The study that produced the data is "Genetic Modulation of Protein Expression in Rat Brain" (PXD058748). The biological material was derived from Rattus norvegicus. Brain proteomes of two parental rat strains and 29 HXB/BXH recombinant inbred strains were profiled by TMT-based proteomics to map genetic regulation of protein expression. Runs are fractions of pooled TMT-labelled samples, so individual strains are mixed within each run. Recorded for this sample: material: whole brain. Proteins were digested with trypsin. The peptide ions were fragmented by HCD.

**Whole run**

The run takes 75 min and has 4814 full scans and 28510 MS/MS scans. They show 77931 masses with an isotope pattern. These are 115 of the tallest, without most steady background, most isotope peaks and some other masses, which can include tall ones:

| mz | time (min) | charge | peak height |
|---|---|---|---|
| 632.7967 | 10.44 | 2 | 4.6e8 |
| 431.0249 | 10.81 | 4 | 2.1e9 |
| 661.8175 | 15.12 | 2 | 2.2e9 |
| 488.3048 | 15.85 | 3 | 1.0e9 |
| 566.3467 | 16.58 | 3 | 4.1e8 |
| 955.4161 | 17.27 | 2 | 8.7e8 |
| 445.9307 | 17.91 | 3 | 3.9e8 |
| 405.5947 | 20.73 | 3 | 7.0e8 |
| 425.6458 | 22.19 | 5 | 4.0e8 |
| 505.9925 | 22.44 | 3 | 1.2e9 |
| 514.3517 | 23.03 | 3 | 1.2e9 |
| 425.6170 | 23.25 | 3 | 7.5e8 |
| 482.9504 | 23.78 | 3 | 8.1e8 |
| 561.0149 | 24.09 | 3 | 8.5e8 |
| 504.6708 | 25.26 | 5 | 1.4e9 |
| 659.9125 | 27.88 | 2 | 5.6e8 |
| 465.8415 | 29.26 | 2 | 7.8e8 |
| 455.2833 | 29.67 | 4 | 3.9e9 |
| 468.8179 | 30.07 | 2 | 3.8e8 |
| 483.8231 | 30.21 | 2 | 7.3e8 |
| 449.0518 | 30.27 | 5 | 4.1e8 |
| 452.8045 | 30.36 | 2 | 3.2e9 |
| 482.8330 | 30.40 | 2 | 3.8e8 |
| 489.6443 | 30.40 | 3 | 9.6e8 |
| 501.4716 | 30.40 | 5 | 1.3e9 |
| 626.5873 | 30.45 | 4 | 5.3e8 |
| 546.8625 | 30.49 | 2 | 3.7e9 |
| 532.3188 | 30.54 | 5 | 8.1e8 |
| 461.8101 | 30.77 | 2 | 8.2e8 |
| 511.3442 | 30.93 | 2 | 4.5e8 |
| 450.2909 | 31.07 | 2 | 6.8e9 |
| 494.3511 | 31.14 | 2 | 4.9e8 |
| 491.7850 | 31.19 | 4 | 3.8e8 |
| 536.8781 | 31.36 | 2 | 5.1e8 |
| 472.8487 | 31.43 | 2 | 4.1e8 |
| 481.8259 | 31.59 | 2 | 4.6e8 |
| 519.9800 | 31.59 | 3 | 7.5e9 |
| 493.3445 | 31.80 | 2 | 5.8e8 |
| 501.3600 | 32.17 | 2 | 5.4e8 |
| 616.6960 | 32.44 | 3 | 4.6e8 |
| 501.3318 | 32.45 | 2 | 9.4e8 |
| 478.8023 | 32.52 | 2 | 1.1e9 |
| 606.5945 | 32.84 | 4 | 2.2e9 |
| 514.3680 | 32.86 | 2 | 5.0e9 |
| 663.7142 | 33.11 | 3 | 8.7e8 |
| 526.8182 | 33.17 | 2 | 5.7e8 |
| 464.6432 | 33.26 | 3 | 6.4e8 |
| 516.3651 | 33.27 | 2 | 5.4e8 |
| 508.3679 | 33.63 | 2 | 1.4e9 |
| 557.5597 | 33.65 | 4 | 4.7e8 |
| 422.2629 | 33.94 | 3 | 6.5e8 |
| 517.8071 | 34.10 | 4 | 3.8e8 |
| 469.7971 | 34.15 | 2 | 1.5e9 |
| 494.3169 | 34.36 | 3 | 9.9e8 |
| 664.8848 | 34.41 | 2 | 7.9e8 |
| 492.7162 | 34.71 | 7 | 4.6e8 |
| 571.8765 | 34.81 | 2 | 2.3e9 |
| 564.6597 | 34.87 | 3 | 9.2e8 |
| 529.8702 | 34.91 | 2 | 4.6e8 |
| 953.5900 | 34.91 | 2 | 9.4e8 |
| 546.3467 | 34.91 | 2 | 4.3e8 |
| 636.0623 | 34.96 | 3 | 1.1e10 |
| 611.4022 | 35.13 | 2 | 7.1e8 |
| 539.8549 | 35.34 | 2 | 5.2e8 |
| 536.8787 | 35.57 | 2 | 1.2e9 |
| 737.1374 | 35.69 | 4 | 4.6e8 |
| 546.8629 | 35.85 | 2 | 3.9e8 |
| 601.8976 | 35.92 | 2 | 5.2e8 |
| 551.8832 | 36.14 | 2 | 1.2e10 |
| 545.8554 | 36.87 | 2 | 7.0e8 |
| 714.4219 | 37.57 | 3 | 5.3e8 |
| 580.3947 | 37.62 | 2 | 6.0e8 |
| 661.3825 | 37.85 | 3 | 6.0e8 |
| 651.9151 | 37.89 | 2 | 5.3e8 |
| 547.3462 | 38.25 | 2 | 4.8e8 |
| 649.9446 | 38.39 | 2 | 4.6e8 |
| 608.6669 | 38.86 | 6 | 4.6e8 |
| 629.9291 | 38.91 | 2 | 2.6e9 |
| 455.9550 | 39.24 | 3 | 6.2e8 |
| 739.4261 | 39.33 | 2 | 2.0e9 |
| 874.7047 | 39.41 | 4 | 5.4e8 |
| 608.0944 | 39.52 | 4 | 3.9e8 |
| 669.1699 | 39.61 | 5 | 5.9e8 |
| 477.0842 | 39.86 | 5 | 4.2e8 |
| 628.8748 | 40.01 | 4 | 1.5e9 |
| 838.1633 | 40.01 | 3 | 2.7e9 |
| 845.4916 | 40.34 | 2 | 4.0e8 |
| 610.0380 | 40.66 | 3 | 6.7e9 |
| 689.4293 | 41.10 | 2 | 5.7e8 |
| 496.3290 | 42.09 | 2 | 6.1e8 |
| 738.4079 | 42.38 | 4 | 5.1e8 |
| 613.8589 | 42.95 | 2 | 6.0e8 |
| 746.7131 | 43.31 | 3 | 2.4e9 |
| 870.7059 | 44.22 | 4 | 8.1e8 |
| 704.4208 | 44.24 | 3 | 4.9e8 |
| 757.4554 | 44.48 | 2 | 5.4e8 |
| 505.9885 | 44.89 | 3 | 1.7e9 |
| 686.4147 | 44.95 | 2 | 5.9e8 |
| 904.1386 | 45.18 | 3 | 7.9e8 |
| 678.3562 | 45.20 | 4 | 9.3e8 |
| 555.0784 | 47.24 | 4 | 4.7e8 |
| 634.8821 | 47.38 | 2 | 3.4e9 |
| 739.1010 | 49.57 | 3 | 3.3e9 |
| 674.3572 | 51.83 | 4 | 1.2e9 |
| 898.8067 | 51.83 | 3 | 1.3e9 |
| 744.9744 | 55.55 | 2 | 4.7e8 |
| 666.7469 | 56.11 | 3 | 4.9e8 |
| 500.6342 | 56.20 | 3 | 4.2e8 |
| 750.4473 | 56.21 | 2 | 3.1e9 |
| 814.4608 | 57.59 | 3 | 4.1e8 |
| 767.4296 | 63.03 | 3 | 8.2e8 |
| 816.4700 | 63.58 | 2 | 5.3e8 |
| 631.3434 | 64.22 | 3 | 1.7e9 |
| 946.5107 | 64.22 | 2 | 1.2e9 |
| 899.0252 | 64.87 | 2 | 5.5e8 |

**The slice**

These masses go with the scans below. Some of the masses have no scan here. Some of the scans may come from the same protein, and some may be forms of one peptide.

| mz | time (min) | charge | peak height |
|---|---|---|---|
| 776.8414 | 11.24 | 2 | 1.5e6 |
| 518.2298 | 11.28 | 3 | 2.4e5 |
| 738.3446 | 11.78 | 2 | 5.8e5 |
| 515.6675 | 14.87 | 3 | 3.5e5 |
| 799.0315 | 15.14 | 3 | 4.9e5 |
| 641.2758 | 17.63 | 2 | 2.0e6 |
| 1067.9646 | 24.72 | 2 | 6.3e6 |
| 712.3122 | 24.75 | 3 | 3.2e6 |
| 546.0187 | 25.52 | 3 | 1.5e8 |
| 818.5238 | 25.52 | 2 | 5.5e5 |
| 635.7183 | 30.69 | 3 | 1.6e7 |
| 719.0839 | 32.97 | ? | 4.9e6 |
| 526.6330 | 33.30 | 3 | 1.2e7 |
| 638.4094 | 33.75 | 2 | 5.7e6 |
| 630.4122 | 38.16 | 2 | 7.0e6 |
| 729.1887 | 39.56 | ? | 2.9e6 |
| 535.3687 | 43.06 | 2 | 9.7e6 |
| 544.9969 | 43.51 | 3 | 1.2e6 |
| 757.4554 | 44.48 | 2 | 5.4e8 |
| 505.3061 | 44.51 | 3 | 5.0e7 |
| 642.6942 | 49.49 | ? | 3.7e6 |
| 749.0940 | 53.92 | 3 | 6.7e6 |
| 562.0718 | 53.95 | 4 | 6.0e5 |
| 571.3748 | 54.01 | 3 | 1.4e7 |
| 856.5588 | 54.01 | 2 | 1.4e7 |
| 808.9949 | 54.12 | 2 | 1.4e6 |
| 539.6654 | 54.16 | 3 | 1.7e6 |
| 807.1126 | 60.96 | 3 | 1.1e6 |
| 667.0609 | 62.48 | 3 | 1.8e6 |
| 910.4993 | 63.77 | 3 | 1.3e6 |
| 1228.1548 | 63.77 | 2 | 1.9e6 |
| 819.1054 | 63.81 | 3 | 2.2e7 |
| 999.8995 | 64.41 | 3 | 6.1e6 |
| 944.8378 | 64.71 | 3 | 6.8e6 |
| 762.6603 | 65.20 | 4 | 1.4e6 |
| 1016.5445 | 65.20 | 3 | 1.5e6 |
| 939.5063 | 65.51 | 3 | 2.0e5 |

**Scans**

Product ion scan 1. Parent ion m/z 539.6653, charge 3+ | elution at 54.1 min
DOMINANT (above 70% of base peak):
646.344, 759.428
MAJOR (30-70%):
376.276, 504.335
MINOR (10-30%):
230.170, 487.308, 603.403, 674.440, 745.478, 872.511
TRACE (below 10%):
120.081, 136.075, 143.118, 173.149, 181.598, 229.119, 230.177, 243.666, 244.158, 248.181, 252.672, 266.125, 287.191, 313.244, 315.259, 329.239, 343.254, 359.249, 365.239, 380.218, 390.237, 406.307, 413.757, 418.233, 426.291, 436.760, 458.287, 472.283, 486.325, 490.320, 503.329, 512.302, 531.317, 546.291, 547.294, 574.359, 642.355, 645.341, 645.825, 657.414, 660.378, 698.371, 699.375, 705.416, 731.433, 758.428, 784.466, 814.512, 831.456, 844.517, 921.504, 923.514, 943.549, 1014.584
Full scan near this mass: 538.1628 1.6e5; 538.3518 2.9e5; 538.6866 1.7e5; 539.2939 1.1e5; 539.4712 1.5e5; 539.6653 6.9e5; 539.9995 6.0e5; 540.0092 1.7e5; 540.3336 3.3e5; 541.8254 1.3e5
Assignment: [+229.1629]-GMIDLIAAVQK[+229.1629]
Assignment confidence: secure
Next best: none found
From: Receptor-type tyrosine-protein phosphatase epsilon (Ptpre, B2GV87)
Peak assignments: y(1) (376.276); y(2) (504.335); y(2)(2+) (252.672); y(3) (603.403); y(4) (674.440); y(5) (745.478); y(7)(2+) (486.325); b(1) (287.191); b(2) (418.233); b(3) (531.317); b(4) (646.344); b(5) (759.428); b(6) (872.511); b(7) (943.549); b(8) (1014.584); y(1)-NH3 (359.249); y(2)-NH3 (487.308); y(2)-NH3(2+) (244.158); y(4)-NH3 (657.414); a(2) (390.237); a(5) (731.433); a(6) (844.517); internal ID (229.119); tag ion (230.170)

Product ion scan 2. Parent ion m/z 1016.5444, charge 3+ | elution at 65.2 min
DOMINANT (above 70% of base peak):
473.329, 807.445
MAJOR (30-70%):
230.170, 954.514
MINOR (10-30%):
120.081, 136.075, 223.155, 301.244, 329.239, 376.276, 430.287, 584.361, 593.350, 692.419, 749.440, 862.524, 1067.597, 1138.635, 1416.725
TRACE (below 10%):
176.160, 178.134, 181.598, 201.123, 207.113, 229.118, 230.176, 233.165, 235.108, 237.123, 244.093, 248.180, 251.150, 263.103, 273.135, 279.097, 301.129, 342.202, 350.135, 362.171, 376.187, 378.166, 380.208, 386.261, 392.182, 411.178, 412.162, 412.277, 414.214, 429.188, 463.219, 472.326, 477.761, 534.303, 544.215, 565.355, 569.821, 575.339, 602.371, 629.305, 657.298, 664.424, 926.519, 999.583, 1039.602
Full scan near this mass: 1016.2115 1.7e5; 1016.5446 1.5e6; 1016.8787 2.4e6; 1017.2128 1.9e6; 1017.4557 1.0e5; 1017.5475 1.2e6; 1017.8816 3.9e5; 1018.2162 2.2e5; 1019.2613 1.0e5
Assignment: [+229.1629]-VTYVDFLAYDILDQYHIFEPK[+229.1629]
Assignment confidence: secure
Next best: none found
From: Glutathione S-transferase Mu 1 (Gstm1, P04905)
Peak assignments: y(1) (376.276); y(2) (473.329); y(3) (602.371); y(4) (749.440); y(5) (862.524); y(6) (999.583); b(1) (329.239); b(2) (430.287); b(3) (593.350); b(4) (692.419); b(5) (807.445); b(6) (954.514); b(7) (1067.597); b(8) (1138.635); b(10) (1416.725); y(3)-H2O (584.361); b(2)-H2O (412.277); b(3)-H2O (575.339); a(1) (301.244); a(3) (565.355); a(4) (664.424); a(6) (926.519); a(7) (1039.602); internal DI-CO (201.123); internal AY-CO (207.113); internal HI-CO (223.155); internal DI (229.118); internal AY (235.108); internal DQ (244.093); internal HI (251.150); internal DF (263.103); internal YH-CO (273.135); internal YD (279.097); internal YH (301.129); internal DIL (342.202); internal AYD (350.135); internal VDF (362.171); internal DFL (376.187); internal YVD (378.166); internal YDI (392.182); internal YHI (414.214); internal QYH (429.188); internal LAYD (463.219); internal DQYH (544.215); immonium F (120.081); immonium Y (136.075); tag ion (230.170)

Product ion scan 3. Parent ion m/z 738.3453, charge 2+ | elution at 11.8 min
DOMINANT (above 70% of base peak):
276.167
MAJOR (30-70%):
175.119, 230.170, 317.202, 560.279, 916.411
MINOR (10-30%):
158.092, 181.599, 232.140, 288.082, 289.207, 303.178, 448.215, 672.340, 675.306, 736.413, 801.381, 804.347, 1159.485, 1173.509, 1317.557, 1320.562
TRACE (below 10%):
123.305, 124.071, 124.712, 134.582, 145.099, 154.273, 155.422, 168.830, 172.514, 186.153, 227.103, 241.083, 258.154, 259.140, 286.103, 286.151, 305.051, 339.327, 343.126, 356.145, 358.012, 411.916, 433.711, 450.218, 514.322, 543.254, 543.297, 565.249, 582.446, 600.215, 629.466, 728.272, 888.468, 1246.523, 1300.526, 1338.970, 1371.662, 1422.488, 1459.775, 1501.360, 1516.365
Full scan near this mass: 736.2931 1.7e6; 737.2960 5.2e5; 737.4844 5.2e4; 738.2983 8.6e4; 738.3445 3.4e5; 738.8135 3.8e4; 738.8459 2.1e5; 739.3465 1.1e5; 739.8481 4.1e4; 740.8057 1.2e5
Assignment: [+229.1629]-SPEEEDQEAGR
Assignment confidence: secure
Next best: none found
From: Nestin (Nes, P21263)
Peak assignments: y(1) (175.119); y(2) (232.140); y(3) (303.178); y(5) (560.279); y(6) (675.306); y(7) (804.347); y(10) (1159.485); b(1) (317.202); b(3) (543.297); b(4) (672.340); b(5) (801.381); b(6) (916.411); b(8) (1173.509); y(1)-NH3 (158.092); y(3)-NH3 (286.151); y(5)-NH3 (543.254); a(1) (289.207); internal PE (227.103); internal PEE (356.145); internal PEEED (600.215); internal PEEEDQ (728.272); tag ion (230.170)

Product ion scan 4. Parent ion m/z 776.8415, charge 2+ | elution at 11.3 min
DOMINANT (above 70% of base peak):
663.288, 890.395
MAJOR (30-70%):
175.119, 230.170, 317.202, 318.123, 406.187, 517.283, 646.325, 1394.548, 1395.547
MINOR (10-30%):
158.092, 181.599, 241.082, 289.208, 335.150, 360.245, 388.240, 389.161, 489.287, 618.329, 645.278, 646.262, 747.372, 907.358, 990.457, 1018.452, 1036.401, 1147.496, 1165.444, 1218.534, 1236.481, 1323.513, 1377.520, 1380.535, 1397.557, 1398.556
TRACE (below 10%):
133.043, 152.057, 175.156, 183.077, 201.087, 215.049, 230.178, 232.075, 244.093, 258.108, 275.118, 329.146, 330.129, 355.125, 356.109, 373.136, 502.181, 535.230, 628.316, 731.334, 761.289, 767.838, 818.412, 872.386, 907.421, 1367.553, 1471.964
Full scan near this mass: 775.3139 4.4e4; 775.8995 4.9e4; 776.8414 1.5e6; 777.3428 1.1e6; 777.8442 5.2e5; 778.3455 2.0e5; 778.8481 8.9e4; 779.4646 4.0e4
Assignment: [+229.1629]-SAEEEDQEAC[+57.0215]R
Assignment confidence: secure
Next best: none found
From: Nestin (Nes, P21263)
Peak assignments: y(1) (175.119); y(2) (335.150); y(3) (406.187); y(4) (535.230); y(5) (663.288); y(7) (907.358); y(8) (1036.401); y(9) (1165.444); y(10) (1236.481); b(1) (317.202); b(2) (388.240); b(3) (517.283); b(4) (646.325); b(6) (890.395); b(7) (1018.452); b(8) (1147.496); b(9) (1218.534); y(1)-NH3 (158.092); y(2)-NH3 (318.123); y(3)-NH3 (389.161); y(5)-H2O (645.278); y(5)-NH3 (646.262); y(6)-NH3 (761.289); b(4)-H2O (628.316); b(6)-H2O (872.386); a(1) (289.208); a(2) (360.245); a(3) (489.287); a(4) (618.329); a(7) (990.457); prec-H2O(2+) (767.838); internal AE-H2O (183.077); internal AE (201.087); internal AC[+57.0215] (232.075); internal DQ (244.093); internal QE (258.108); internal QEA (329.146); internal AEE (330.129); internal EDQ-H2O (355.125); internal EDQ (373.136); internal EEDQ (502.181); immonium C(cam) (133.043); tag ion (230.170)

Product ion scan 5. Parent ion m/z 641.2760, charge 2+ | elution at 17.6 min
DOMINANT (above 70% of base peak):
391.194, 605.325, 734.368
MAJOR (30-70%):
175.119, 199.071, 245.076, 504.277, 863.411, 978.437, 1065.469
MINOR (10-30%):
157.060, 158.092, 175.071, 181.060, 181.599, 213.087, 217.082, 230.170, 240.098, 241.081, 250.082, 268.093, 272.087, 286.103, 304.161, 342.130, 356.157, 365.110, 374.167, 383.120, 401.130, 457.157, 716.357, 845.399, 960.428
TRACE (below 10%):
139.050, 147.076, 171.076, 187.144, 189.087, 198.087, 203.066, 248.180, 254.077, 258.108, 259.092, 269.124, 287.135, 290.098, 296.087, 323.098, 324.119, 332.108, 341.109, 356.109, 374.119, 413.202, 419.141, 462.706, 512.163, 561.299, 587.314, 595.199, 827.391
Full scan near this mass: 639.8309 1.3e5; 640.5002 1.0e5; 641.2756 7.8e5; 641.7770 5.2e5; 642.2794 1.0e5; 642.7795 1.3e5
Assignment: [+42.0106]-SSSDEETLSER
Assignment confidence: secure
Next best: none found
From: Microtubule-actin cross-linking factor 1 (Macf1, D3ZHV2)
Peak assignments: y(1) (175.119); y(2) (304.161); y(3) (391.194); y(4) (504.277); y(5) (605.325); y(6) (734.368); y(7) (863.411); y(8) (978.437); y(9) (1065.469); b(2) (217.082); b(4) (419.141); y(1)-NH3 (158.092); y(2)-NH3 (287.135); y(3)-NH3 (374.167); y(5)-H2O (587.314); y(6)-H2O (716.357); y(7)-H2O (845.399); y(8)-H2O (960.428); b(2)-H2O (199.071); b(3)-H2O (286.103); b(4)-H2O (401.130); a(2) (189.087); internal SS-CO (147.076); internal SS-H2O (157.060); internal SS (175.071); internal SD (203.066); internal EE-H2O (241.081); internal DE (245.076); internal EE (259.092); internal SSD-H2O (272.087); internal SSD (290.098); internal SDE (332.108); internal DEE-H2O (356.109); internal DEE (374.119)

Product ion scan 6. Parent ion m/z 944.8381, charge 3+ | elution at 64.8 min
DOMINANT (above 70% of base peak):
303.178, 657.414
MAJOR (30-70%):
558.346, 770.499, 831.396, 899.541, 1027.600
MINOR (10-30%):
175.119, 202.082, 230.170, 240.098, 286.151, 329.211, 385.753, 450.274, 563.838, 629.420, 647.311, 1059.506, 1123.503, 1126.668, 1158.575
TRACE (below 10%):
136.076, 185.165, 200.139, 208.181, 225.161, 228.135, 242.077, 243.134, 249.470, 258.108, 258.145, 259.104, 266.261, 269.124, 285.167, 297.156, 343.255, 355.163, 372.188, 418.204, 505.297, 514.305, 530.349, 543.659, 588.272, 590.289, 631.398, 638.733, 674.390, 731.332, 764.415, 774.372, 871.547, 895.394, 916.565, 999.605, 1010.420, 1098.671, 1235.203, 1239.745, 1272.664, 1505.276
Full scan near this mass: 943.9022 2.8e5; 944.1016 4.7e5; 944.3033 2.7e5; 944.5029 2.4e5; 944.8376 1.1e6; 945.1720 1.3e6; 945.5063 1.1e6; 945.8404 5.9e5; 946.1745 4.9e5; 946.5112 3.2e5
Assignment: [+229.1629]-LTNVLEQVLNSGLVIDGTM[+15.9949]ATDQR
Assignment confidence: secure
Next best: none found
From: D-2-hydroxyglutarate dehydrogenase, mitochondrial (D2hgdh, P84850)
Peak assignments: y(1) (175.119); y(2) (303.178); y(3) (418.204); y(5) (590.289); y(8) (895.394); y(9) (1010.420); y(10) (1123.503); b(1) (343.255); b(3) (558.346); b(4) (657.414); b(5) (770.499); b(6) (899.541); b(7) (1027.600); b(8) (1126.668); b(9) (1239.745); y(2)-H2O (285.167); y(2)-NH3 (286.151); y(7)-CH4SO (774.372); y(8)-CH4SO (831.396); y(10)-CH4SO (1059.506); y(11)-CH4SO (1158.575); a(3) (530.349); a(4) (629.420); a(6) (871.547); a(7) (999.605); a(8) (1098.671); internal QV-CO (200.139); internal NS (202.082); internal QV (228.135); internal EQ-H2O (240.098); internal LE (243.134); internal EQ (258.108); internal SGL (258.145); internal NSG (259.104); internal LNSG (372.188); tag ion (230.170)

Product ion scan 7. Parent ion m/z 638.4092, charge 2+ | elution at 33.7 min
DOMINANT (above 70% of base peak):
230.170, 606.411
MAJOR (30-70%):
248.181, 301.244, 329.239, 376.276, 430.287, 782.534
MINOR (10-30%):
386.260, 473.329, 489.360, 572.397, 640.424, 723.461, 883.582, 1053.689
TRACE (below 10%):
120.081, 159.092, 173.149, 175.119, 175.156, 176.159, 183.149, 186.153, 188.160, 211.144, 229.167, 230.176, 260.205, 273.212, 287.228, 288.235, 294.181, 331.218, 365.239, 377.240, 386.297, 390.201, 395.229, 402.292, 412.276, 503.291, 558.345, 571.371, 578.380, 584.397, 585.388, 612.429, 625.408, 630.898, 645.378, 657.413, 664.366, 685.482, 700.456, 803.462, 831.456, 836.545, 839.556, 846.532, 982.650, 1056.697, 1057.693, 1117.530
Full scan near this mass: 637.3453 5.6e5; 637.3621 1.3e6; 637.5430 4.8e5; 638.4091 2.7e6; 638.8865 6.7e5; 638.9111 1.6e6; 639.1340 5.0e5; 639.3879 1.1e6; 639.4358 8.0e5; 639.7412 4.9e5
Assignment: [+229.1629]-VTPLM[+15.9949]IK[+229.1629]
Assignment confidence: probable
Next best: [+229.1629]-VTPIM[+15.9949]LK[+229.1629], outside chance
From: Selenide, water dikinase 2 (rCG_40148, A0A8I6AUE8)
Peak assignments (first sequence): y(1) (376.276); y(2) (489.360); y(5) (846.532); b(1) (329.239); b(2) (430.287); b(4) (640.424); y(3)-CH4SO (572.397); y(4)-CH4SO (685.482); y(5)-CH4SO (782.534); y(6)-CH4SO (883.582); b(2)-H2O (412.276); b(5)-CH4SO (723.461); b(6)-CH4SO (836.545); a(1) (301.244); a(2) (402.292); a(4) (612.429); prec-CH4SO(2+) (606.411); tag ion (230.170)

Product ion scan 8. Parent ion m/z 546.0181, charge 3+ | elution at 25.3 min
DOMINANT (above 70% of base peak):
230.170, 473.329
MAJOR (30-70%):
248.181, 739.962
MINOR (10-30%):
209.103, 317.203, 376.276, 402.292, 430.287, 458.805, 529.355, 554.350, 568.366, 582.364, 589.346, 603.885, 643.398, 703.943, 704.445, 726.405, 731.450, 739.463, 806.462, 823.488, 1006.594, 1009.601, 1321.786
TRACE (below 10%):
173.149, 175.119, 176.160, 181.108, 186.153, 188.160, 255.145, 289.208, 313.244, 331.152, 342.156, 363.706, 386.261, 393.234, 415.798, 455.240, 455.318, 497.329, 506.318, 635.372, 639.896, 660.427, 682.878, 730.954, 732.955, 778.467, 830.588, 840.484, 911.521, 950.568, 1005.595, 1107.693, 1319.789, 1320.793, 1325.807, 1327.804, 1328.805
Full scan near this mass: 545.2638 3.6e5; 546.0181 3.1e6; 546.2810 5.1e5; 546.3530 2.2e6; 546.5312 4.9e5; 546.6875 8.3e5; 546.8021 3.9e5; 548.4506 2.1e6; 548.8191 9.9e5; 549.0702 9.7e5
Assignment: [+229.1629]-SIVNYK[+229.1629]PK[+229.1629]
Assignment confidence: secure
Next best: none found
From: Alpha-actinin-1 (Actn1, Q9Z1P2)
Peak assignments: y(1) (376.276); y(2) (473.329); y(3) (830.588); y(3)(2+) (415.798); y(4)(2+) (497.329); y(5) (1107.693); y(5)(2+) (554.350); y(6)(2+) (603.885); y(7)(2+) (660.427); b(1) (317.203); b(2) (430.287); b(3) (529.355); b(4) (643.398); b(5) (806.462); b(6)(2+) (582.364); y(2)-H2O (455.318); a(1) (289.208); a(2) (402.292); a(5) (778.467); internal NYK[+229.1629] (635.372); tag ion (230.170)

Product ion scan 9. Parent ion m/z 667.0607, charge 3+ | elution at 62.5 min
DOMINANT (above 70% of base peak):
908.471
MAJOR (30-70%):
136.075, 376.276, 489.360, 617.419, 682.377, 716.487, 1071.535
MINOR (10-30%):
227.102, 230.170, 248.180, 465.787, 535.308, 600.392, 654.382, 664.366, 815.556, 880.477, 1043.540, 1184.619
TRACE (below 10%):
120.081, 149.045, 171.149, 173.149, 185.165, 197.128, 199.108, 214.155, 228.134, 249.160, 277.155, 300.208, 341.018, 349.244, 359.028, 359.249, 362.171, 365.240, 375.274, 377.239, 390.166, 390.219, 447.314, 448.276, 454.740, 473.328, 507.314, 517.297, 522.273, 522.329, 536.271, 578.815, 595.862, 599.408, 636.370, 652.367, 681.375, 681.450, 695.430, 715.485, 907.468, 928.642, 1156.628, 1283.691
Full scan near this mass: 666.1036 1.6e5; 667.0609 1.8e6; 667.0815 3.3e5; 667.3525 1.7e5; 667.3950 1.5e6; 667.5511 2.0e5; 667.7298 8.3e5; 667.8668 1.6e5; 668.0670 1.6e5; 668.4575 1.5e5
Assignment: [+229.1629]-FASFPEYLVVQIK[+229.1629]
Assignment confidence: secure
Next best: none found
From: Ubiquitin carboxyl-terminal hydrolase (Usp13, A0ABK0M4U5)
Peak assignments: y(1) (376.276); y(2) (489.360); y(3) (617.419); y(4) (716.487); y(5) (815.556); y(6) (928.642); b(1) (377.239); b(2) (448.276); b(3) (535.308); b(4) (682.377); b(6) (908.471); b(7) (1071.535); b(8) (1184.619); b(9) (1283.691); y(1)-NH3 (359.249); y(3)-H2O (599.408); y(3)-NH3 (600.392); b(3)-H2O (517.297); b(4)-H2O (664.366); a(1) (349.244); a(3) (507.314); a(4) (654.382); a(6) (880.477); a(7) (1043.540); a(8) (1156.628); internal PE-CO (199.108); internal PE (227.102); internal VQ (228.134); internal YL-CO (249.160); internal YL (277.155); internal PEY (390.166); immonium F (120.081); immonium Y (136.075); tag ion (230.170)

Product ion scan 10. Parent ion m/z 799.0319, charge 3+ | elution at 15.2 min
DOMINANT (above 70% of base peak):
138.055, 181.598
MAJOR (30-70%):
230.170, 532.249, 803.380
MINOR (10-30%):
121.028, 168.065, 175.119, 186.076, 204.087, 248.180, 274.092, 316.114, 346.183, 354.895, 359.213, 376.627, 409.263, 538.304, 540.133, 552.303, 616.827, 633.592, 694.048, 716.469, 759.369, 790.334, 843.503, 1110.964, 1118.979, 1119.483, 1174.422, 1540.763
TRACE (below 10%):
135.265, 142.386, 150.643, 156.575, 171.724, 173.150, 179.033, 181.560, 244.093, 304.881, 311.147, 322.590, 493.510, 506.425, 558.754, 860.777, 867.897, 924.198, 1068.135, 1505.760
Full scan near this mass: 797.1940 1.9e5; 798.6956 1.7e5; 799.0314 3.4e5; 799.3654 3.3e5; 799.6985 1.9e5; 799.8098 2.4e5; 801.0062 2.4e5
Assignment: [+229.1629]-EK[+229.1629]EEEEEEDEEGEGNR
Assignment confidence: secure
Next best: none found
From: Periodic tryptophan protein 2 homolog (Pwp2, D3ZV54)
Peak assignments: y(1) (175.119); y(3) (346.183); y(5) (532.249); y(7) (790.334); b(1) (359.213); b(2) (716.469); b(5)(2+) (552.303); b(6)(2+) (616.827); b(9)(2+) (803.380); b(10)(2+) (867.897); internal GEG (244.093); internal EEG (316.114); tag ion (230.170)

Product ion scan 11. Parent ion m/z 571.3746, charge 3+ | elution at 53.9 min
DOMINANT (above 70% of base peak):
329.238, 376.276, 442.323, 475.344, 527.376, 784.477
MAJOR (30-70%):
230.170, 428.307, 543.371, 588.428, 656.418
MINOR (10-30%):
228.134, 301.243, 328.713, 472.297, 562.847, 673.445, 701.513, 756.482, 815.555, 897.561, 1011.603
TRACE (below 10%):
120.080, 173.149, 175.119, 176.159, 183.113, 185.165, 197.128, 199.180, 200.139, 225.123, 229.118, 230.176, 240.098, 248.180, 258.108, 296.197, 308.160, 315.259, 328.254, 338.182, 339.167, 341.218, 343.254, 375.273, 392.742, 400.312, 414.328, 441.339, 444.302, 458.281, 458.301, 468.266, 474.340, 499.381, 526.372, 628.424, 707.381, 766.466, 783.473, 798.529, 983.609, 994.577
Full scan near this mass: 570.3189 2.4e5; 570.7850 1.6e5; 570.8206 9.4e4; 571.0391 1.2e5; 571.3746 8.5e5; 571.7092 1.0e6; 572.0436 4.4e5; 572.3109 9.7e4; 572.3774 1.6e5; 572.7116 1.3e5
Assignment: [+229.1629]-VVVEQLNLLVK[+229.1629]
Assignment confidence: secure
Next best: none found
From: Mannose-6-phosphate isomerase (Mpi, Q68FX1)
Peak assignments: y(1) (376.276); y(2) (475.344); y(3) (588.428); y(4) (701.513); y(5) (815.555); b(1) (329.238); b(2) (428.307); b(3) (527.376); b(4) (656.418); b(5) (784.477); b(6) (897.561); b(7) (1011.603); y(5)-NH3 (798.529); b(5)-H2O (766.466); b(7)-NH3 (994.577); a(1) (301.243); a(2) (400.312); a(3) (499.381); a(4) (628.424); a(5) (756.482); a(7) (983.609); internal LN-CO (200.139); internal LN (228.134); internal VE (229.118); internal EQ-H2O (240.098); internal EQ (258.108); internal LNL (341.218); tag ion (230.170)

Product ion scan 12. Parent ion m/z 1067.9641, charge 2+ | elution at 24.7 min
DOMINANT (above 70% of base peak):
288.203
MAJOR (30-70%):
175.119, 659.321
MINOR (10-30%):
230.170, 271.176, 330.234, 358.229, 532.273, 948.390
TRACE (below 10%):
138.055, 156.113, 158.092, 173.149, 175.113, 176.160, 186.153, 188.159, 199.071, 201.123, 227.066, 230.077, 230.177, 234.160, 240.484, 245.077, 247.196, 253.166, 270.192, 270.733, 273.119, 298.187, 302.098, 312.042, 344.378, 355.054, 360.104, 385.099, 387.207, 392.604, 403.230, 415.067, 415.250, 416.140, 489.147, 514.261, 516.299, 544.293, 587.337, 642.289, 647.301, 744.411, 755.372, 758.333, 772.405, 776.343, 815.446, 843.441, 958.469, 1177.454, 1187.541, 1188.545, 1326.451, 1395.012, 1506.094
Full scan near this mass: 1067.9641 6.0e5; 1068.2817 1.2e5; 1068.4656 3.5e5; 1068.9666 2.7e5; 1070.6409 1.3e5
Assignment: [+229.1629]-QGEDLADNDGDEDEDIR
Assignment confidence: secure
Next best: none found
From: Neuroligin-3 (Nlgn3, Q62889)
Peak assignments: y(1) (175.119); y(2) (288.203); y(3) (403.230); y(4) (532.273); y(5) (647.301); y(6) (776.343); y(8) (948.390); y(10) (1177.454); b(1) (358.229); b(2) (415.250); b(3) (544.293); b(4) (659.321); b(5) (772.405); b(6) (843.441); b(7) (958.469); b(9) (1187.541); y(1)-NH3 (158.092); y(2)-H2O (270.192); y(2)-NH3 (271.176); y(4)-H2O (514.261); y(6)-H2O (758.333); b(4)-NH3 (642.289); b(5)-NH3 (755.372); a(1) (330.234); a(3) (516.299); a(5) (744.411); a(6) (815.446); internal ED-H2O (227.066); internal DN (230.077); internal ED (245.077); internal GED (302.098); internal DED (360.104); internal ADND (416.140); internal DEDE (489.147); tag ion (230.170); b(9) M+1 (1188.545)

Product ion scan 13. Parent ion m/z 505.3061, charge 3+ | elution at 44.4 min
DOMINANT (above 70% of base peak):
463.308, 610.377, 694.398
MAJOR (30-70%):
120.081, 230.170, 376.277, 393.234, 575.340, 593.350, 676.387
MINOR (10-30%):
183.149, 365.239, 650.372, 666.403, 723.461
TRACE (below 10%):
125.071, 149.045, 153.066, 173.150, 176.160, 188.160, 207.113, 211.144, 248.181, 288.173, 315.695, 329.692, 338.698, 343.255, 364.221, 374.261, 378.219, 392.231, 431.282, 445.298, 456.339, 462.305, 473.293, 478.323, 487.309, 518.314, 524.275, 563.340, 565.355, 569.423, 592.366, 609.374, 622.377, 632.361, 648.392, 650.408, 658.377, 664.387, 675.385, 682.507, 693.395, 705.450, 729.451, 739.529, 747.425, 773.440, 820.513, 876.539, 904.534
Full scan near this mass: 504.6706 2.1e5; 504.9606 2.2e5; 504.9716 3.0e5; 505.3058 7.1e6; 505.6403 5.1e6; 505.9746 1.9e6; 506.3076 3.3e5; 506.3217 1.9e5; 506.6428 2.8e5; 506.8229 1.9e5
Assignment: [+229.1629]-YLSTPIFSK[+229.1629]
Assignment confidence: secure
Next best: none found
From: Glutathione S-transferase Mu 1 (Gstm1, P04905)
Peak assignments: y(1) (376.277); y(2) (463.308); y(3) (610.377); y(4) (723.461); y(5) (820.513); b(1) (393.234); b(3) (593.350); b(4) (694.398); b(6) (904.534); y(2)-H2O (445.298); y(3)-H2O (592.366); y(4)-H2O (705.450); b(3)-H2O (575.340); b(4)-H2O (676.387); b(5)-H2O (773.440); a(1) (365.239); a(2) (478.323); a(3) (565.355); a(4) (666.403); a(6) (876.539); internal PI-CO (183.149); internal PI (211.144); immonium F (120.081); tag ion (230.170)

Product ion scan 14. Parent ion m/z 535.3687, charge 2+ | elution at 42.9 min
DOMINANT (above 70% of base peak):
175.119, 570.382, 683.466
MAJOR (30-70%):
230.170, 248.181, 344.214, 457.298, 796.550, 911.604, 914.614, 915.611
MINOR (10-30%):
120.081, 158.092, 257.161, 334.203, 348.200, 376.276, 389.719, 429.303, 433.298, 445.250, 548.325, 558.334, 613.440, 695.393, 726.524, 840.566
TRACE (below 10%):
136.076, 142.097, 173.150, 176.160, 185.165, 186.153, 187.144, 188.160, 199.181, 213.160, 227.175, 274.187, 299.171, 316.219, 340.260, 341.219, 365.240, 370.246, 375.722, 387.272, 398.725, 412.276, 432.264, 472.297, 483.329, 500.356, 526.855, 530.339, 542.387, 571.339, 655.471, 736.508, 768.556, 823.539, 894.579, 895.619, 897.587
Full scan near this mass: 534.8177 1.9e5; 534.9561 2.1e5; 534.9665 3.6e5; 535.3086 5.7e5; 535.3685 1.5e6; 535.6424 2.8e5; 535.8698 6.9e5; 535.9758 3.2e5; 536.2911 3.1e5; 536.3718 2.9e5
Assignment: [+229.1629]-NLILLVR
Assignment confidence: probable
Next best: none found
From: Large ribosomal subunit protein mL46 (Mrpl46, Q5RK00)
Peak assignments: y(1) (175.119); y(2) (274.187); y(3) (387.272); y(4) (500.356); y(5) (613.440); y(6) (726.524); b(1) (344.214); b(2) (457.298); b(3) (570.382); b(4) (683.466); b(5) (796.550); b(6) (895.619); y(1)-NH3 (158.092); y(2)-NH3 (257.161); y(3)-NH3 (370.246); y(4)-NH3 (483.329); a(1) (316.219); a(2) (429.303); a(3) (542.387); a(4) (655.471); a(5) (768.556); prec-NH3(2+) (526.855); internal LV-CO (185.165); internal LI-CO (199.181); internal LV (213.160); internal LI (227.175); internal LIL (340.260); tag ion (230.170)

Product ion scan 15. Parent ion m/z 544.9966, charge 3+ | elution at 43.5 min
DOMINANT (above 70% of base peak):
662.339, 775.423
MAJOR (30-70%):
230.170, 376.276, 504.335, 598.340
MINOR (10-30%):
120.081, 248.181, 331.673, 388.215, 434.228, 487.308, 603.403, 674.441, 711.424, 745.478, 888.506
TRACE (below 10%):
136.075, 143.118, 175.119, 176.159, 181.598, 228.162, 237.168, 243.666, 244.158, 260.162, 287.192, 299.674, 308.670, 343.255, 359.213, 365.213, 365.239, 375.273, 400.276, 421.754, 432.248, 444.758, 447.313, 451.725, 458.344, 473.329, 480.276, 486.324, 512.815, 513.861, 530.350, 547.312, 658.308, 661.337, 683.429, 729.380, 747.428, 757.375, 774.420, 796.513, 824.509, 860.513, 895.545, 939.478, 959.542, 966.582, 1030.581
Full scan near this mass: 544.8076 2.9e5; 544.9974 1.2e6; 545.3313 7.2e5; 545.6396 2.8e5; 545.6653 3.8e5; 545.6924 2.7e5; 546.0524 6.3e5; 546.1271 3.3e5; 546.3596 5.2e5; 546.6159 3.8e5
Against scan 1, this peptide measures about 15.99 Da heavier. Recurring here: that scan's b(1), y(1), y(2), y(3), y(4), y(5) and y(7)(2+). Shifted by that mass: that scan's b(2) to 434.228, b(3) to 547.312, b(4) to 662.339, b(5) to 775.423, b(6) to 888.506.
Assignment: [+229.1629]-GM[+15.9949]IDLIAAVQK[+229.1629]
Assignment confidence: secure
Next best: none found
From: Receptor-type tyrosine-protein phosphatase epsilon (Ptpre, B2GV87)
Peak assignments: y(1) (376.276); y(2) (504.335); y(3) (603.403); y(4) (674.441); y(5) (745.478); y(7)(2+) (486.324); b(1) (287.192); b(2) (434.228); b(3) (547.312); b(4) (662.339); b(5) (775.423); b(6) (888.506); b(7) (959.542); b(8) (1030.581); y(2)-NH3 (487.308); y(2)-NH3(2+) (244.158); b(4)-CH4SO (598.340); b(5)-CH4SO (711.424); b(6)-CH4SO (824.509); b(7)-CH4SO (895.545); b(8)-CH4SO (966.582); a(5) (747.428); a(6) (860.513); tag ion (230.170)

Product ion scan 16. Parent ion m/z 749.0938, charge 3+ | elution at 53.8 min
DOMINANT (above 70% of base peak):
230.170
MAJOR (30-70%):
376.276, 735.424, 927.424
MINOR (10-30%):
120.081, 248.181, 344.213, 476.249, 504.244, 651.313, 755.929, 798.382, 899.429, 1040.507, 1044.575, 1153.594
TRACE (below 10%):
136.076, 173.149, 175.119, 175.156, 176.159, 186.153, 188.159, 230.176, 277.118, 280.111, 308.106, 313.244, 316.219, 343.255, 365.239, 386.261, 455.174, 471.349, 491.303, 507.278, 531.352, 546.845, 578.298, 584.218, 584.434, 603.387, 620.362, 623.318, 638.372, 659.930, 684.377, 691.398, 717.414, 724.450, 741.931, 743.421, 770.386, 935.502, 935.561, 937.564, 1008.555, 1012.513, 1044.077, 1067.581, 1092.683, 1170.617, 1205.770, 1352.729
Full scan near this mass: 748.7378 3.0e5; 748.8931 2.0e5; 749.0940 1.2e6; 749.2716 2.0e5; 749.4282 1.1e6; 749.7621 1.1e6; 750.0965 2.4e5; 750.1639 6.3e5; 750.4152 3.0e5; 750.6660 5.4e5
Assignment: [+229.1629]-NC[+57.0215]FFEIIK[+229.1629]PFDK[+229.1629]
Assignment confidence: secure
Next best: none found
From: Splicing factor, arginine/serine-rich 14 (Predicted) (Sugp2, A6KA71)
Peak assignments: y(1) (376.276); y(2) (491.303); y(3) (638.372); y(4) (735.424); y(5) (1092.683); y(5)(2+) (546.845); y(6) (1205.770); y(6)(2+) (603.387); y(7)(2+) (659.930); y(8)(2+) (724.450); b(1) (344.213); b(2) (504.244); b(3) (651.313); b(4) (798.382); b(5) (927.424); b(6) (1040.507); b(7) (1153.594); b(8)(2+) (755.929); b(11)(2+) (935.502); y(3)-H2O (620.362); y(4)-H2O (717.414); a(1) (316.219); a(2) (476.249); a(3) (623.318); a(4) (770.386); a(5) (899.429); a(6) (1012.513); prec-NH3(3+) (743.421); internal FE (277.118); internal C[+57.0215]F-CO (280.111); internal C[+57.0215]F (308.106); internal C[+57.0215]FF (455.174); internal IK[+229.1629] (471.349); internal C[+57.0215]FFE (584.218); internal IIK[+229.1629] (584.434); immonium F (120.081); tag ion (230.170)

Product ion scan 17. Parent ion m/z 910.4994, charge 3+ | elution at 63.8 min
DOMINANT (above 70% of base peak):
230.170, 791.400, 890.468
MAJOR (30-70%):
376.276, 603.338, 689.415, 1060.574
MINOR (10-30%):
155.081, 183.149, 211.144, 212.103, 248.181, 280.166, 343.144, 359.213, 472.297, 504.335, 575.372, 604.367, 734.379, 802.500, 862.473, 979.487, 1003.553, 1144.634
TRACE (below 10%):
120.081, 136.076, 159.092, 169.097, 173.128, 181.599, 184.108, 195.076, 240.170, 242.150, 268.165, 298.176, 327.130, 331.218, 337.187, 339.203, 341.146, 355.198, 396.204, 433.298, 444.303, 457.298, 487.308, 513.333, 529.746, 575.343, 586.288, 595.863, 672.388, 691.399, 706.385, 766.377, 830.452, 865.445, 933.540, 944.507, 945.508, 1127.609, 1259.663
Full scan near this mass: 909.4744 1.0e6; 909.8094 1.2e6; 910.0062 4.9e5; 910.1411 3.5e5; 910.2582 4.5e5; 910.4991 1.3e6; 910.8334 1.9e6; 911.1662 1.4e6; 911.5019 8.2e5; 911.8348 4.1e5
Assignment: [+229.1629]-ELMMGVLGPLSIDPNMLNAQK[+229.1629]
Assignment confidence: secure
Next best: none found
From: Microtubule-actin cross-linking factor 1 (Macf1, D3ZHV2)
Peak assignments: y(1) (376.276); y(2) (504.335); y(3) (575.372); y(4) (689.415); y(5) (802.500); y(6) (933.540); y(8) (1144.634); y(9) (1259.663); b(1) (359.213); b(2) (472.297); b(3) (603.338); b(4) (734.379); b(5) (791.400); b(6) (890.468); b(7) (1003.553); b(8) (1060.574); y(2)-NH3 (487.308); y(4)-NH3 (672.388); y(8)-NH3 (1127.609); a(1) (331.218); a(2) (444.303); a(3) (575.343); a(4) (706.385); a(6) (862.473); internal GP (155.081); internal PL-CO (183.149); internal PN-CO (184.108); internal PL (211.144); internal PN (212.103); internal LGP (268.165); internal PLS-H2O (280.166); internal PLS (298.176); internal DPN (327.130); internal PNM (343.144); internal GPLS (355.198); tag ion (230.170)

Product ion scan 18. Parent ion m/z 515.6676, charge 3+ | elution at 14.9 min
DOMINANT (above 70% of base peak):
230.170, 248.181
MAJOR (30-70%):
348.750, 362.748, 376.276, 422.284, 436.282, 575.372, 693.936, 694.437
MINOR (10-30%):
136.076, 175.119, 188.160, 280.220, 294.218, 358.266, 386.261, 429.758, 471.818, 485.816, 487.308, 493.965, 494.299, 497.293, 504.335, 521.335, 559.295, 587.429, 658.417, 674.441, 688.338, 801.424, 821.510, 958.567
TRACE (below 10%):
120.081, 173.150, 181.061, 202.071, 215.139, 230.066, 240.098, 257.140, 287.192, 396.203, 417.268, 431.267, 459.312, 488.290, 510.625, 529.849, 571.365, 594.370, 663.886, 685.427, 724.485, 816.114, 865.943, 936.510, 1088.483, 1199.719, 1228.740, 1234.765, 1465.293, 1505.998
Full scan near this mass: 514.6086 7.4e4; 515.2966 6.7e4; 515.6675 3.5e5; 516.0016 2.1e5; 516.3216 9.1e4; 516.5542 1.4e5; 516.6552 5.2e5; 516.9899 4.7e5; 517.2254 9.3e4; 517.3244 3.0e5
Assignment: [+229.1629]-K[+229.1629]HFVAQK[+229.1629]
Assignment confidence: secure
Next best: none found
From: Phosphatidylinositol 5-phosphate 4-kinase type-2 alpha (Pip4k2a, Q9R0I8)
Peak assignments: y(1) (376.276); y(2) (504.335); y(3) (575.372); y(4) (674.441); y(5) (821.510); y(6) (958.567); b(1) (587.429); b(1)(2+) (294.218); b(2) (724.485); b(2)(2+) (362.748); b(3)(2+) (436.282); b(4)(2+) (485.816); b(5)(2+) (521.335); y(1)-H2O (358.266); y(2)-NH3 (487.308); immonium F (120.081); tag ion (230.170)

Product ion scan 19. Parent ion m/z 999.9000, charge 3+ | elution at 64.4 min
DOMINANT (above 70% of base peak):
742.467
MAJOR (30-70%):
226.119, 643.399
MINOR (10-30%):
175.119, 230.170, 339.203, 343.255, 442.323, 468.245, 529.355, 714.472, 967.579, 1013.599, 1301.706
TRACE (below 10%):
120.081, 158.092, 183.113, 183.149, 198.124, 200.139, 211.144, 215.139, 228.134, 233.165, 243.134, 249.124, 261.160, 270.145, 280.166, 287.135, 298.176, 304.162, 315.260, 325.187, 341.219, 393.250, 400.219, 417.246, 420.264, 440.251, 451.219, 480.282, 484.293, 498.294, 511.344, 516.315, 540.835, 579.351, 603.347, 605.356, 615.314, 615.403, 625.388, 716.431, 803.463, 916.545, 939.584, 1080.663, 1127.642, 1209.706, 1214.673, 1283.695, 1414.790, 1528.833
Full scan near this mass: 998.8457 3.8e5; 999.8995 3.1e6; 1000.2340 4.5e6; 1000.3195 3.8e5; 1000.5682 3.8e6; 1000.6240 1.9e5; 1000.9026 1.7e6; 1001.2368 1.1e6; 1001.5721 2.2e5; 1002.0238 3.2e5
Assignment: [+229.1629]-IVSNVPQLEFLNLSSNPLSLSVLER
Assignment confidence: secure
Next best: none found
From: Tubulin-specific chaperone cofactor E-like protein (Tbcel, Q5PQJ7)
Peak assignments: y(1) (175.119); y(2) (304.162); y(3) (417.246); y(4) (516.315); y(5) (603.347); y(6) (716.431); y(7) (803.463); y(8) (916.545); y(9) (1013.599); y(10) (1127.642); y(11) (1214.673); y(12) (1301.706); y(13) (1414.790); y(14) (1528.833); b(1) (343.255); b(2) (442.323); b(3) (529.355); b(4) (643.399); b(5) (742.467); b(7) (967.579); b(8) (1080.663); b(9) (1209.706); y(1)-NH3 (158.092); y(2)-NH3 (287.135); y(3)-NH3 (400.219); y(12)-H2O (1283.695); b(3)-H2O (511.344); b(4)-H2O (625.388); a(1) (315.260); a(4) (615.403); a(5) (714.472); a(7) (939.584); internal PL-CO (183.149); internal PQ-CO (198.124); internal LN-CO (200.139); internal PL (211.144); internal LE-CO (215.139); internal PQ (226.119); internal LN (228.134); internal FL-CO (233.165); internal LE (243.134); internal FL (261.160); internal PLS-H2O (280.166); internal PLS (298.176); internal VPQ (325.187); internal PQL (339.203); internal LNL (341.219); internal PQLE (468.245); internal PLSLS (498.294); internal PQLEF (615.314); immonium F (120.081); tag ion (230.170)

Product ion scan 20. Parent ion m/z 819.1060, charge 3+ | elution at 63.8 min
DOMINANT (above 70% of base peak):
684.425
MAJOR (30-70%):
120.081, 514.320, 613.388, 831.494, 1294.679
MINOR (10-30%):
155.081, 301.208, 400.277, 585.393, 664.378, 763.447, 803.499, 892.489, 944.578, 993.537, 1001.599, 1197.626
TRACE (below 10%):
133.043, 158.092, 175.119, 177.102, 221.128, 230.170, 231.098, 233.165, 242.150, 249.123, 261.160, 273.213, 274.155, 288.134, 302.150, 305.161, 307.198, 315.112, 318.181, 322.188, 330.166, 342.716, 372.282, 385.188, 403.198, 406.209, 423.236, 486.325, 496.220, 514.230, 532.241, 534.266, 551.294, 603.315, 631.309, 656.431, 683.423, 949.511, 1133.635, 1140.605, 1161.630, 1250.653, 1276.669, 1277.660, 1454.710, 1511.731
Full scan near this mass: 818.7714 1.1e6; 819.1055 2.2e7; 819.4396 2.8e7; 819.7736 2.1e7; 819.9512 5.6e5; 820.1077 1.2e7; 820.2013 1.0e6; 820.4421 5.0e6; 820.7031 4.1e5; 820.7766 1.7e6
Assignment: [+229.1629]-AVNVAFLGC[+57.0215]PGFTEVLQTFR
Assignment confidence: secure
Next best: none found
From: D-2-hydroxyglutarate dehydrogenase, mitochondrial (D2hgdh, P84850)
Peak assignments: y(1) (175.119); y(2) (322.188); y(3) (423.236); y(4) (551.294); y(5) (664.378); y(6) (763.447); y(7) (892.489); y(8) (993.537); y(9) (1140.605); y(10) (1197.626); y(11) (1294.679); y(12) (1454.710); y(13) (1511.731); b(1) (301.208); b(2) (400.277); b(3) (514.320); b(4) (613.388); b(5) (684.425); b(6) (831.494); b(7) (944.578); b(8) (1001.599); b(9) (1161.630); y(1)-NH3 (158.092); y(2)-NH3 (305.161); y(3)-NH3 (406.209); y(4)-NH3 (534.266); y(11)-H2O (1276.669); y(11)-NH3 (1277.660); a(1) (273.213); a(2) (372.282); a(3) (486.325); a(4) (585.393); a(5) (656.431); a(6) (803.499); a(9) (1133.635); internal PG (155.081); internal FT-CO (221.128); internal TE (231.098); internal FL-CO (233.165); internal LQ (242.150); internal FT (249.123); internal FL (261.160); internal PGF (302.150); internal GC[+57.0215]P (315.112); internal VAF (318.181); internal TEV (330.166); internal PGFT (403.198); internal PGFTE (532.241); internal PGFTEV (631.309); immonium F (120.081); immonium C(cam) (133.043); tag ion (230.170)

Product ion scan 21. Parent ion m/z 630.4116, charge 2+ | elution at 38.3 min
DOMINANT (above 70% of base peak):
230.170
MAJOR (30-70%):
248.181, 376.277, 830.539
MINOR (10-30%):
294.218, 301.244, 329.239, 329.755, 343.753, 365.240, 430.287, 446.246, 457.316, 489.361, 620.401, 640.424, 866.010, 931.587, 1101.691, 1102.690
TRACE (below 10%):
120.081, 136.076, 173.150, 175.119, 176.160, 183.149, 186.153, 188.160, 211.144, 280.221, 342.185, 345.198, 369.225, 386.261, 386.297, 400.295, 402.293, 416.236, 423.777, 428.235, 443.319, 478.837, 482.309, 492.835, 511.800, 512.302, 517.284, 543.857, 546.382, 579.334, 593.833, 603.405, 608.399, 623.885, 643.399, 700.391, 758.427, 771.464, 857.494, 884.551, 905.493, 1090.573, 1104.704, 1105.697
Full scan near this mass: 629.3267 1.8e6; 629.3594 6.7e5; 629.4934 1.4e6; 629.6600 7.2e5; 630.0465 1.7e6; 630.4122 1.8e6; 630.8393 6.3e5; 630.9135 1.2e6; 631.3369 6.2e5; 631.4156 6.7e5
Compared with scan 7, the neutral mass is about 16.00 Da lighter. Shared peaks include that scan's b(1), b(2), b(4), y(1) and y(2). Shifted by that mass: scan 7's y(5) to 830.539.
Assignment: [+229.1629]-VTPLMIK[+229.1629]
Assignment confidence: probable
Next best: [+229.1629]-VTPIMLK[+229.1629], outside chance
From: Selenide, water dikinase 2 (rCG_40148, A0A8I6AUE8)
Peak assignments (first sequence): y(1) (376.277); y(2) (489.361); y(3) (620.401); y(5) (830.539); y(6) (931.587); b(1) (329.239); b(2) (430.287); b(4) (640.424); b(5) (771.464); b(6) (884.551); a(1) (301.244); a(2) (402.293); internal PLM (342.185); tag ion (230.170)

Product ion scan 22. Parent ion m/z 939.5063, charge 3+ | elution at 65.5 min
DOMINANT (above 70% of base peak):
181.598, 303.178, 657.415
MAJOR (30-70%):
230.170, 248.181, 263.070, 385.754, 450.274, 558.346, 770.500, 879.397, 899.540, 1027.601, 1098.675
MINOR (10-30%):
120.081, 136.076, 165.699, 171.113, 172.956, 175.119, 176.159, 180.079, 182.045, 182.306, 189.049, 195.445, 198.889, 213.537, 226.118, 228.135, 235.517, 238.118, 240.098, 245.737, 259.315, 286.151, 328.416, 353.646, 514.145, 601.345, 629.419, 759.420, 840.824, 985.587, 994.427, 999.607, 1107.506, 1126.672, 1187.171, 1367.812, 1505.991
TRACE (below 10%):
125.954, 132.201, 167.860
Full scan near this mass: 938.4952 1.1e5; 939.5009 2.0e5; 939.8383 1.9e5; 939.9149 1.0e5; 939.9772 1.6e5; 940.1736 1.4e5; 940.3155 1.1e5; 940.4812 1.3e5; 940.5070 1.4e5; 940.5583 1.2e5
Compared with scan 6, this peptide measures about 16.00 Da lighter. Shared peaks include that scan's b(3), b(4), b(5), b(6), b(7), b(8), y(1) and y(2). Moved by the same mass: that scan's y(8) to 879.397, y(9) to 994.427, y(10) to 1107.506.
Assignment: [+229.1629]-LTNVLEQVLNSGLVIDGTMATDQR
Assignment confidence: probable
Next best: none found
From: D-2-hydroxyglutarate dehydrogenase, mitochondrial (D2hgdh, P84850)
Peak assignments: y(1) (175.119); y(2) (303.178); y(8) (879.397); y(9) (994.427); y(10) (1107.506); b(3) (558.346); b(4) (657.415); b(5) (770.500); b(6) (899.540); b(7) (1027.601); b(8) (1126.672); y(2)-NH3 (286.151); a(4) (629.419); a(7) (999.607); a(8) (1098.675); tag ion (230.170)

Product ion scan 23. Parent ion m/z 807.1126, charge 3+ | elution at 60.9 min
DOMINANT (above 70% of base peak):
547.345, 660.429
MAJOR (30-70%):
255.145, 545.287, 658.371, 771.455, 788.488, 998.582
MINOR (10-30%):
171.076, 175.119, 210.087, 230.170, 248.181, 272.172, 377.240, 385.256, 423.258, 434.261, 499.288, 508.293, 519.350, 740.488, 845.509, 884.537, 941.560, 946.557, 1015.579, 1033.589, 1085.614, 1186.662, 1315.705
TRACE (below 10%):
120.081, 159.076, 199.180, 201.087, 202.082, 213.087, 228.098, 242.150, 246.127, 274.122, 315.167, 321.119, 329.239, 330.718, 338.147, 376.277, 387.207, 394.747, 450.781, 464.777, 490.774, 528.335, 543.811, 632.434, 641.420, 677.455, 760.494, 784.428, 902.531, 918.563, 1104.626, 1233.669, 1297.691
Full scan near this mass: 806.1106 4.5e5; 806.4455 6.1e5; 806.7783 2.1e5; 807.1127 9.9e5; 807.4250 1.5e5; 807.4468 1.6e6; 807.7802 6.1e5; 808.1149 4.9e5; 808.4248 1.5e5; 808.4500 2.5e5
Assignment: [+229.1629]-FGLLQGTSAETSGGLLIC[+57.0215]LPR
Assignment confidence: secure
Next best: none found
From: Selenide, water dikinase 2 (rCG_40148, A0A8I6AUE8)
Peak assignments: y(1) (175.119); y(2) (272.172); y(3) (385.256); y(4) (545.287); y(5) (658.371); y(6) (771.455); y(7) (884.537); y(8) (941.560); y(9) (998.582); y(10) (1085.614); y(11) (1186.662); y(12) (1315.705); b(1) (377.240); b(2) (434.261); b(3) (547.345); b(4) (660.429); b(5) (788.488); b(6) (845.509); b(7) (946.557); b(8) (1033.589); b(9) (1104.626); b(10) (1233.669); y(2)-NH3 (255.145); y(12)-H2O (1297.691); b(8)-H2O (1015.579); a(3) (519.350); a(4) (632.434); a(5) (760.494); a(7) (918.563); internal GT (159.076); internal AE (201.087); internal SGG (202.082); internal LQ (242.150); internal IC[+57.0215]-CO (246.127); internal IC[+57.0215] (274.122); internal SGGL (315.167); internal LIC[+57.0215] (387.207); immonium F (120.081); tag ion (230.170)

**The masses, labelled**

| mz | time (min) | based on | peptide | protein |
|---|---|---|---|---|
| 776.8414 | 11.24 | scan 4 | [+229.1629]-SAEEEDQEAC[+57.0215]R | Nes |
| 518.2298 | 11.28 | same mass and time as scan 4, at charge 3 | [+229.1629]-SAEEEDQEAC[+57.0215]R | Nes |
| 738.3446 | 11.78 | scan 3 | [+229.1629]-SPEEEDQEAGR | Nes |
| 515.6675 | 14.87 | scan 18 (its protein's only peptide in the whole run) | [+229.1629]-K[+229.1629]HFVAQK[+229.1629] | Pip4k2a (rests on one peptide) |
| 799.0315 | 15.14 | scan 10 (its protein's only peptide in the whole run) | [+229.1629]-EK[+229.1629]EEEEEEDEEGEGNR | Pwp2 (rests on one peptide) |
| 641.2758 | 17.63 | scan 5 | [+42.0106]-SSSDEETLSER | Macf1 |
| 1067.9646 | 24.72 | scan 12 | [+229.1629]-QGEDLADNDGDEDEDIR | Nlgn3 |
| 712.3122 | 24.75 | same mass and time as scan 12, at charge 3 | [+229.1629]-QGEDLADNDGDEDEDIR | Nlgn3 |
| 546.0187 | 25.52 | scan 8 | [+229.1629]-SIVNYK[+229.1629]PK[+229.1629] | Actn1 |
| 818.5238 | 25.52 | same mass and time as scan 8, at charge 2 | [+229.1629]-SIVNYK[+229.1629]PK[+229.1629] | Actn1 |
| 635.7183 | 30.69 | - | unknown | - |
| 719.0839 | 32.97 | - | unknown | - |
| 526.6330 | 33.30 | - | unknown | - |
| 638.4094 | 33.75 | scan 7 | [+229.1629]-VTPLM[+15.9949]IK[+229.1629] | Selenide, water dikinase 2 (A0A8I6AUE8) |
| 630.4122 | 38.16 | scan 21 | [+229.1629]-VTPLMIK[+229.1629] | Selenide, water dikinase 2 (A0A8I6AUE8) |
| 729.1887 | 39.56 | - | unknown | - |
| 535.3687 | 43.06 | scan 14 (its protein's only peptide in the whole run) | [+229.1629]-NLILLVR | Mrpl46 (rests on one peptide) |
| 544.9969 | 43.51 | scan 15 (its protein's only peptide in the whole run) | [+229.1629]-GM[+15.9949]IDLIAAVQK[+229.1629] | Ptpre (rests on one peptide) |
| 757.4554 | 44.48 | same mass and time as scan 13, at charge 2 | [+229.1629]-YLSTPIFSK[+229.1629] | Gstm1 |
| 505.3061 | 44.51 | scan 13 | [+229.1629]-YLSTPIFSK[+229.1629] | Gstm1 |
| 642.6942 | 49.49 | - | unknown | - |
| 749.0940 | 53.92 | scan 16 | [+229.1629]-NC[+57.0215]FFEIIK[+229.1629]PFDK[+229.1629] | Sugp2 |
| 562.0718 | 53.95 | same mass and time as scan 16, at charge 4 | [+229.1629]-NC[+57.0215]FFEIIK[+229.1629]PFDK[+229.1629] | Sugp2 |
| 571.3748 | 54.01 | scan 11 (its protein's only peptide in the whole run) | [+229.1629]-VVVEQLNLLVK[+229.1629] | Mpi (rests on one peptide) |
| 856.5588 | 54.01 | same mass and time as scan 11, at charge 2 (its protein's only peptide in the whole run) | [+229.1629]-VVVEQLNLLVK[+229.1629] | Mpi (rests on one peptide) |
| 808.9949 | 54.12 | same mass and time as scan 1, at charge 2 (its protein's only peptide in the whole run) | [+229.1629]-GMIDLIAAVQK[+229.1629] | Ptpre (rests on one peptide) |
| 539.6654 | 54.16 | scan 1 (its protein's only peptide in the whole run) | [+229.1629]-GMIDLIAAVQK[+229.1629] | Ptpre (rests on one peptide) |
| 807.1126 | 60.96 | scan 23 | [+229.1629]-FGLLQGTSAETSGGLLIC[+57.0215]LPR | Selenide, water dikinase 2 (A0A8I6AUE8) |
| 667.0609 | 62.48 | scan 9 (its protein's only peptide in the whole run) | [+229.1629]-FASFPEYLVVQIK[+229.1629] | Usp13 (rests on one peptide) |
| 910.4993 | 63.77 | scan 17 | [+229.1629]-ELMMGVLGPLSIDPNMLNAQK[+229.1629] | Macf1 |
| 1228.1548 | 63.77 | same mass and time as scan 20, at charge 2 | [+229.1629]-AVNVAFLGC[+57.0215]PGFTEVLQTFR | D2hgdh |
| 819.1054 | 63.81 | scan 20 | [+229.1629]-AVNVAFLGC[+57.0215]PGFTEVLQTFR | D2hgdh |
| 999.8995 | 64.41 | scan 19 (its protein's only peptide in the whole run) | [+229.1629]-IVSNVPQLEFLNLSSNPLSLSVLER | Tbcel (rests on one peptide) |
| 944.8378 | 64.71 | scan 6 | [+229.1629]-LTNVLEQVLNSGLVIDGTM[+15.9949]ATDQR | D2hgdh |
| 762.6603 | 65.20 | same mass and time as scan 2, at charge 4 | [+229.1629]-VTYVDFLAYDILDQYHIFEPK[+229.1629] | Gstm1 |
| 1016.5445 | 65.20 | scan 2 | [+229.1629]-VTYVDFLAYDILDQYHIFEPK[+229.1629] | Gstm1 |
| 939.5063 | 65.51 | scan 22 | [+229.1629]-LTNVLEQVLNSGLVIDGTMATDQR | D2hgdh |

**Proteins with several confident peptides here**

- Scans 2 and 13: 2 peptides of Glutathione S-transferase Mu 1 (Gstm1, P04905). These scans cover residues 153-173 and 203-211 of its 218 residues.
- Scans 3 and 4: 2 peptides of Nestin (Nes, P21263). These scans cover residues 729-739 and 773-783 of its 1893 residues.
- Scans 5 and 17: 2 peptides of Microtubule-actin cross-linking factor 1 (Macf1, D3ZHV2). These scans cover residues 2-12 and 2530-2550 of its 5430 residues.
- Scans 6, 20 and 22: 2 peptides of D-2-hydroxyglutarate dehydrogenase, mitochondrial (D2hgdh, P84850). These scans cover residues 292-311 and 368-391 of its 535 residues.
- Scans 7, 21 and 23: 2 peptides of Selenide, water dikinase 2 (rCG_40148, A0A8I6AUE8). These scans cover residues 73-79 and 242-262 of its 331 residues.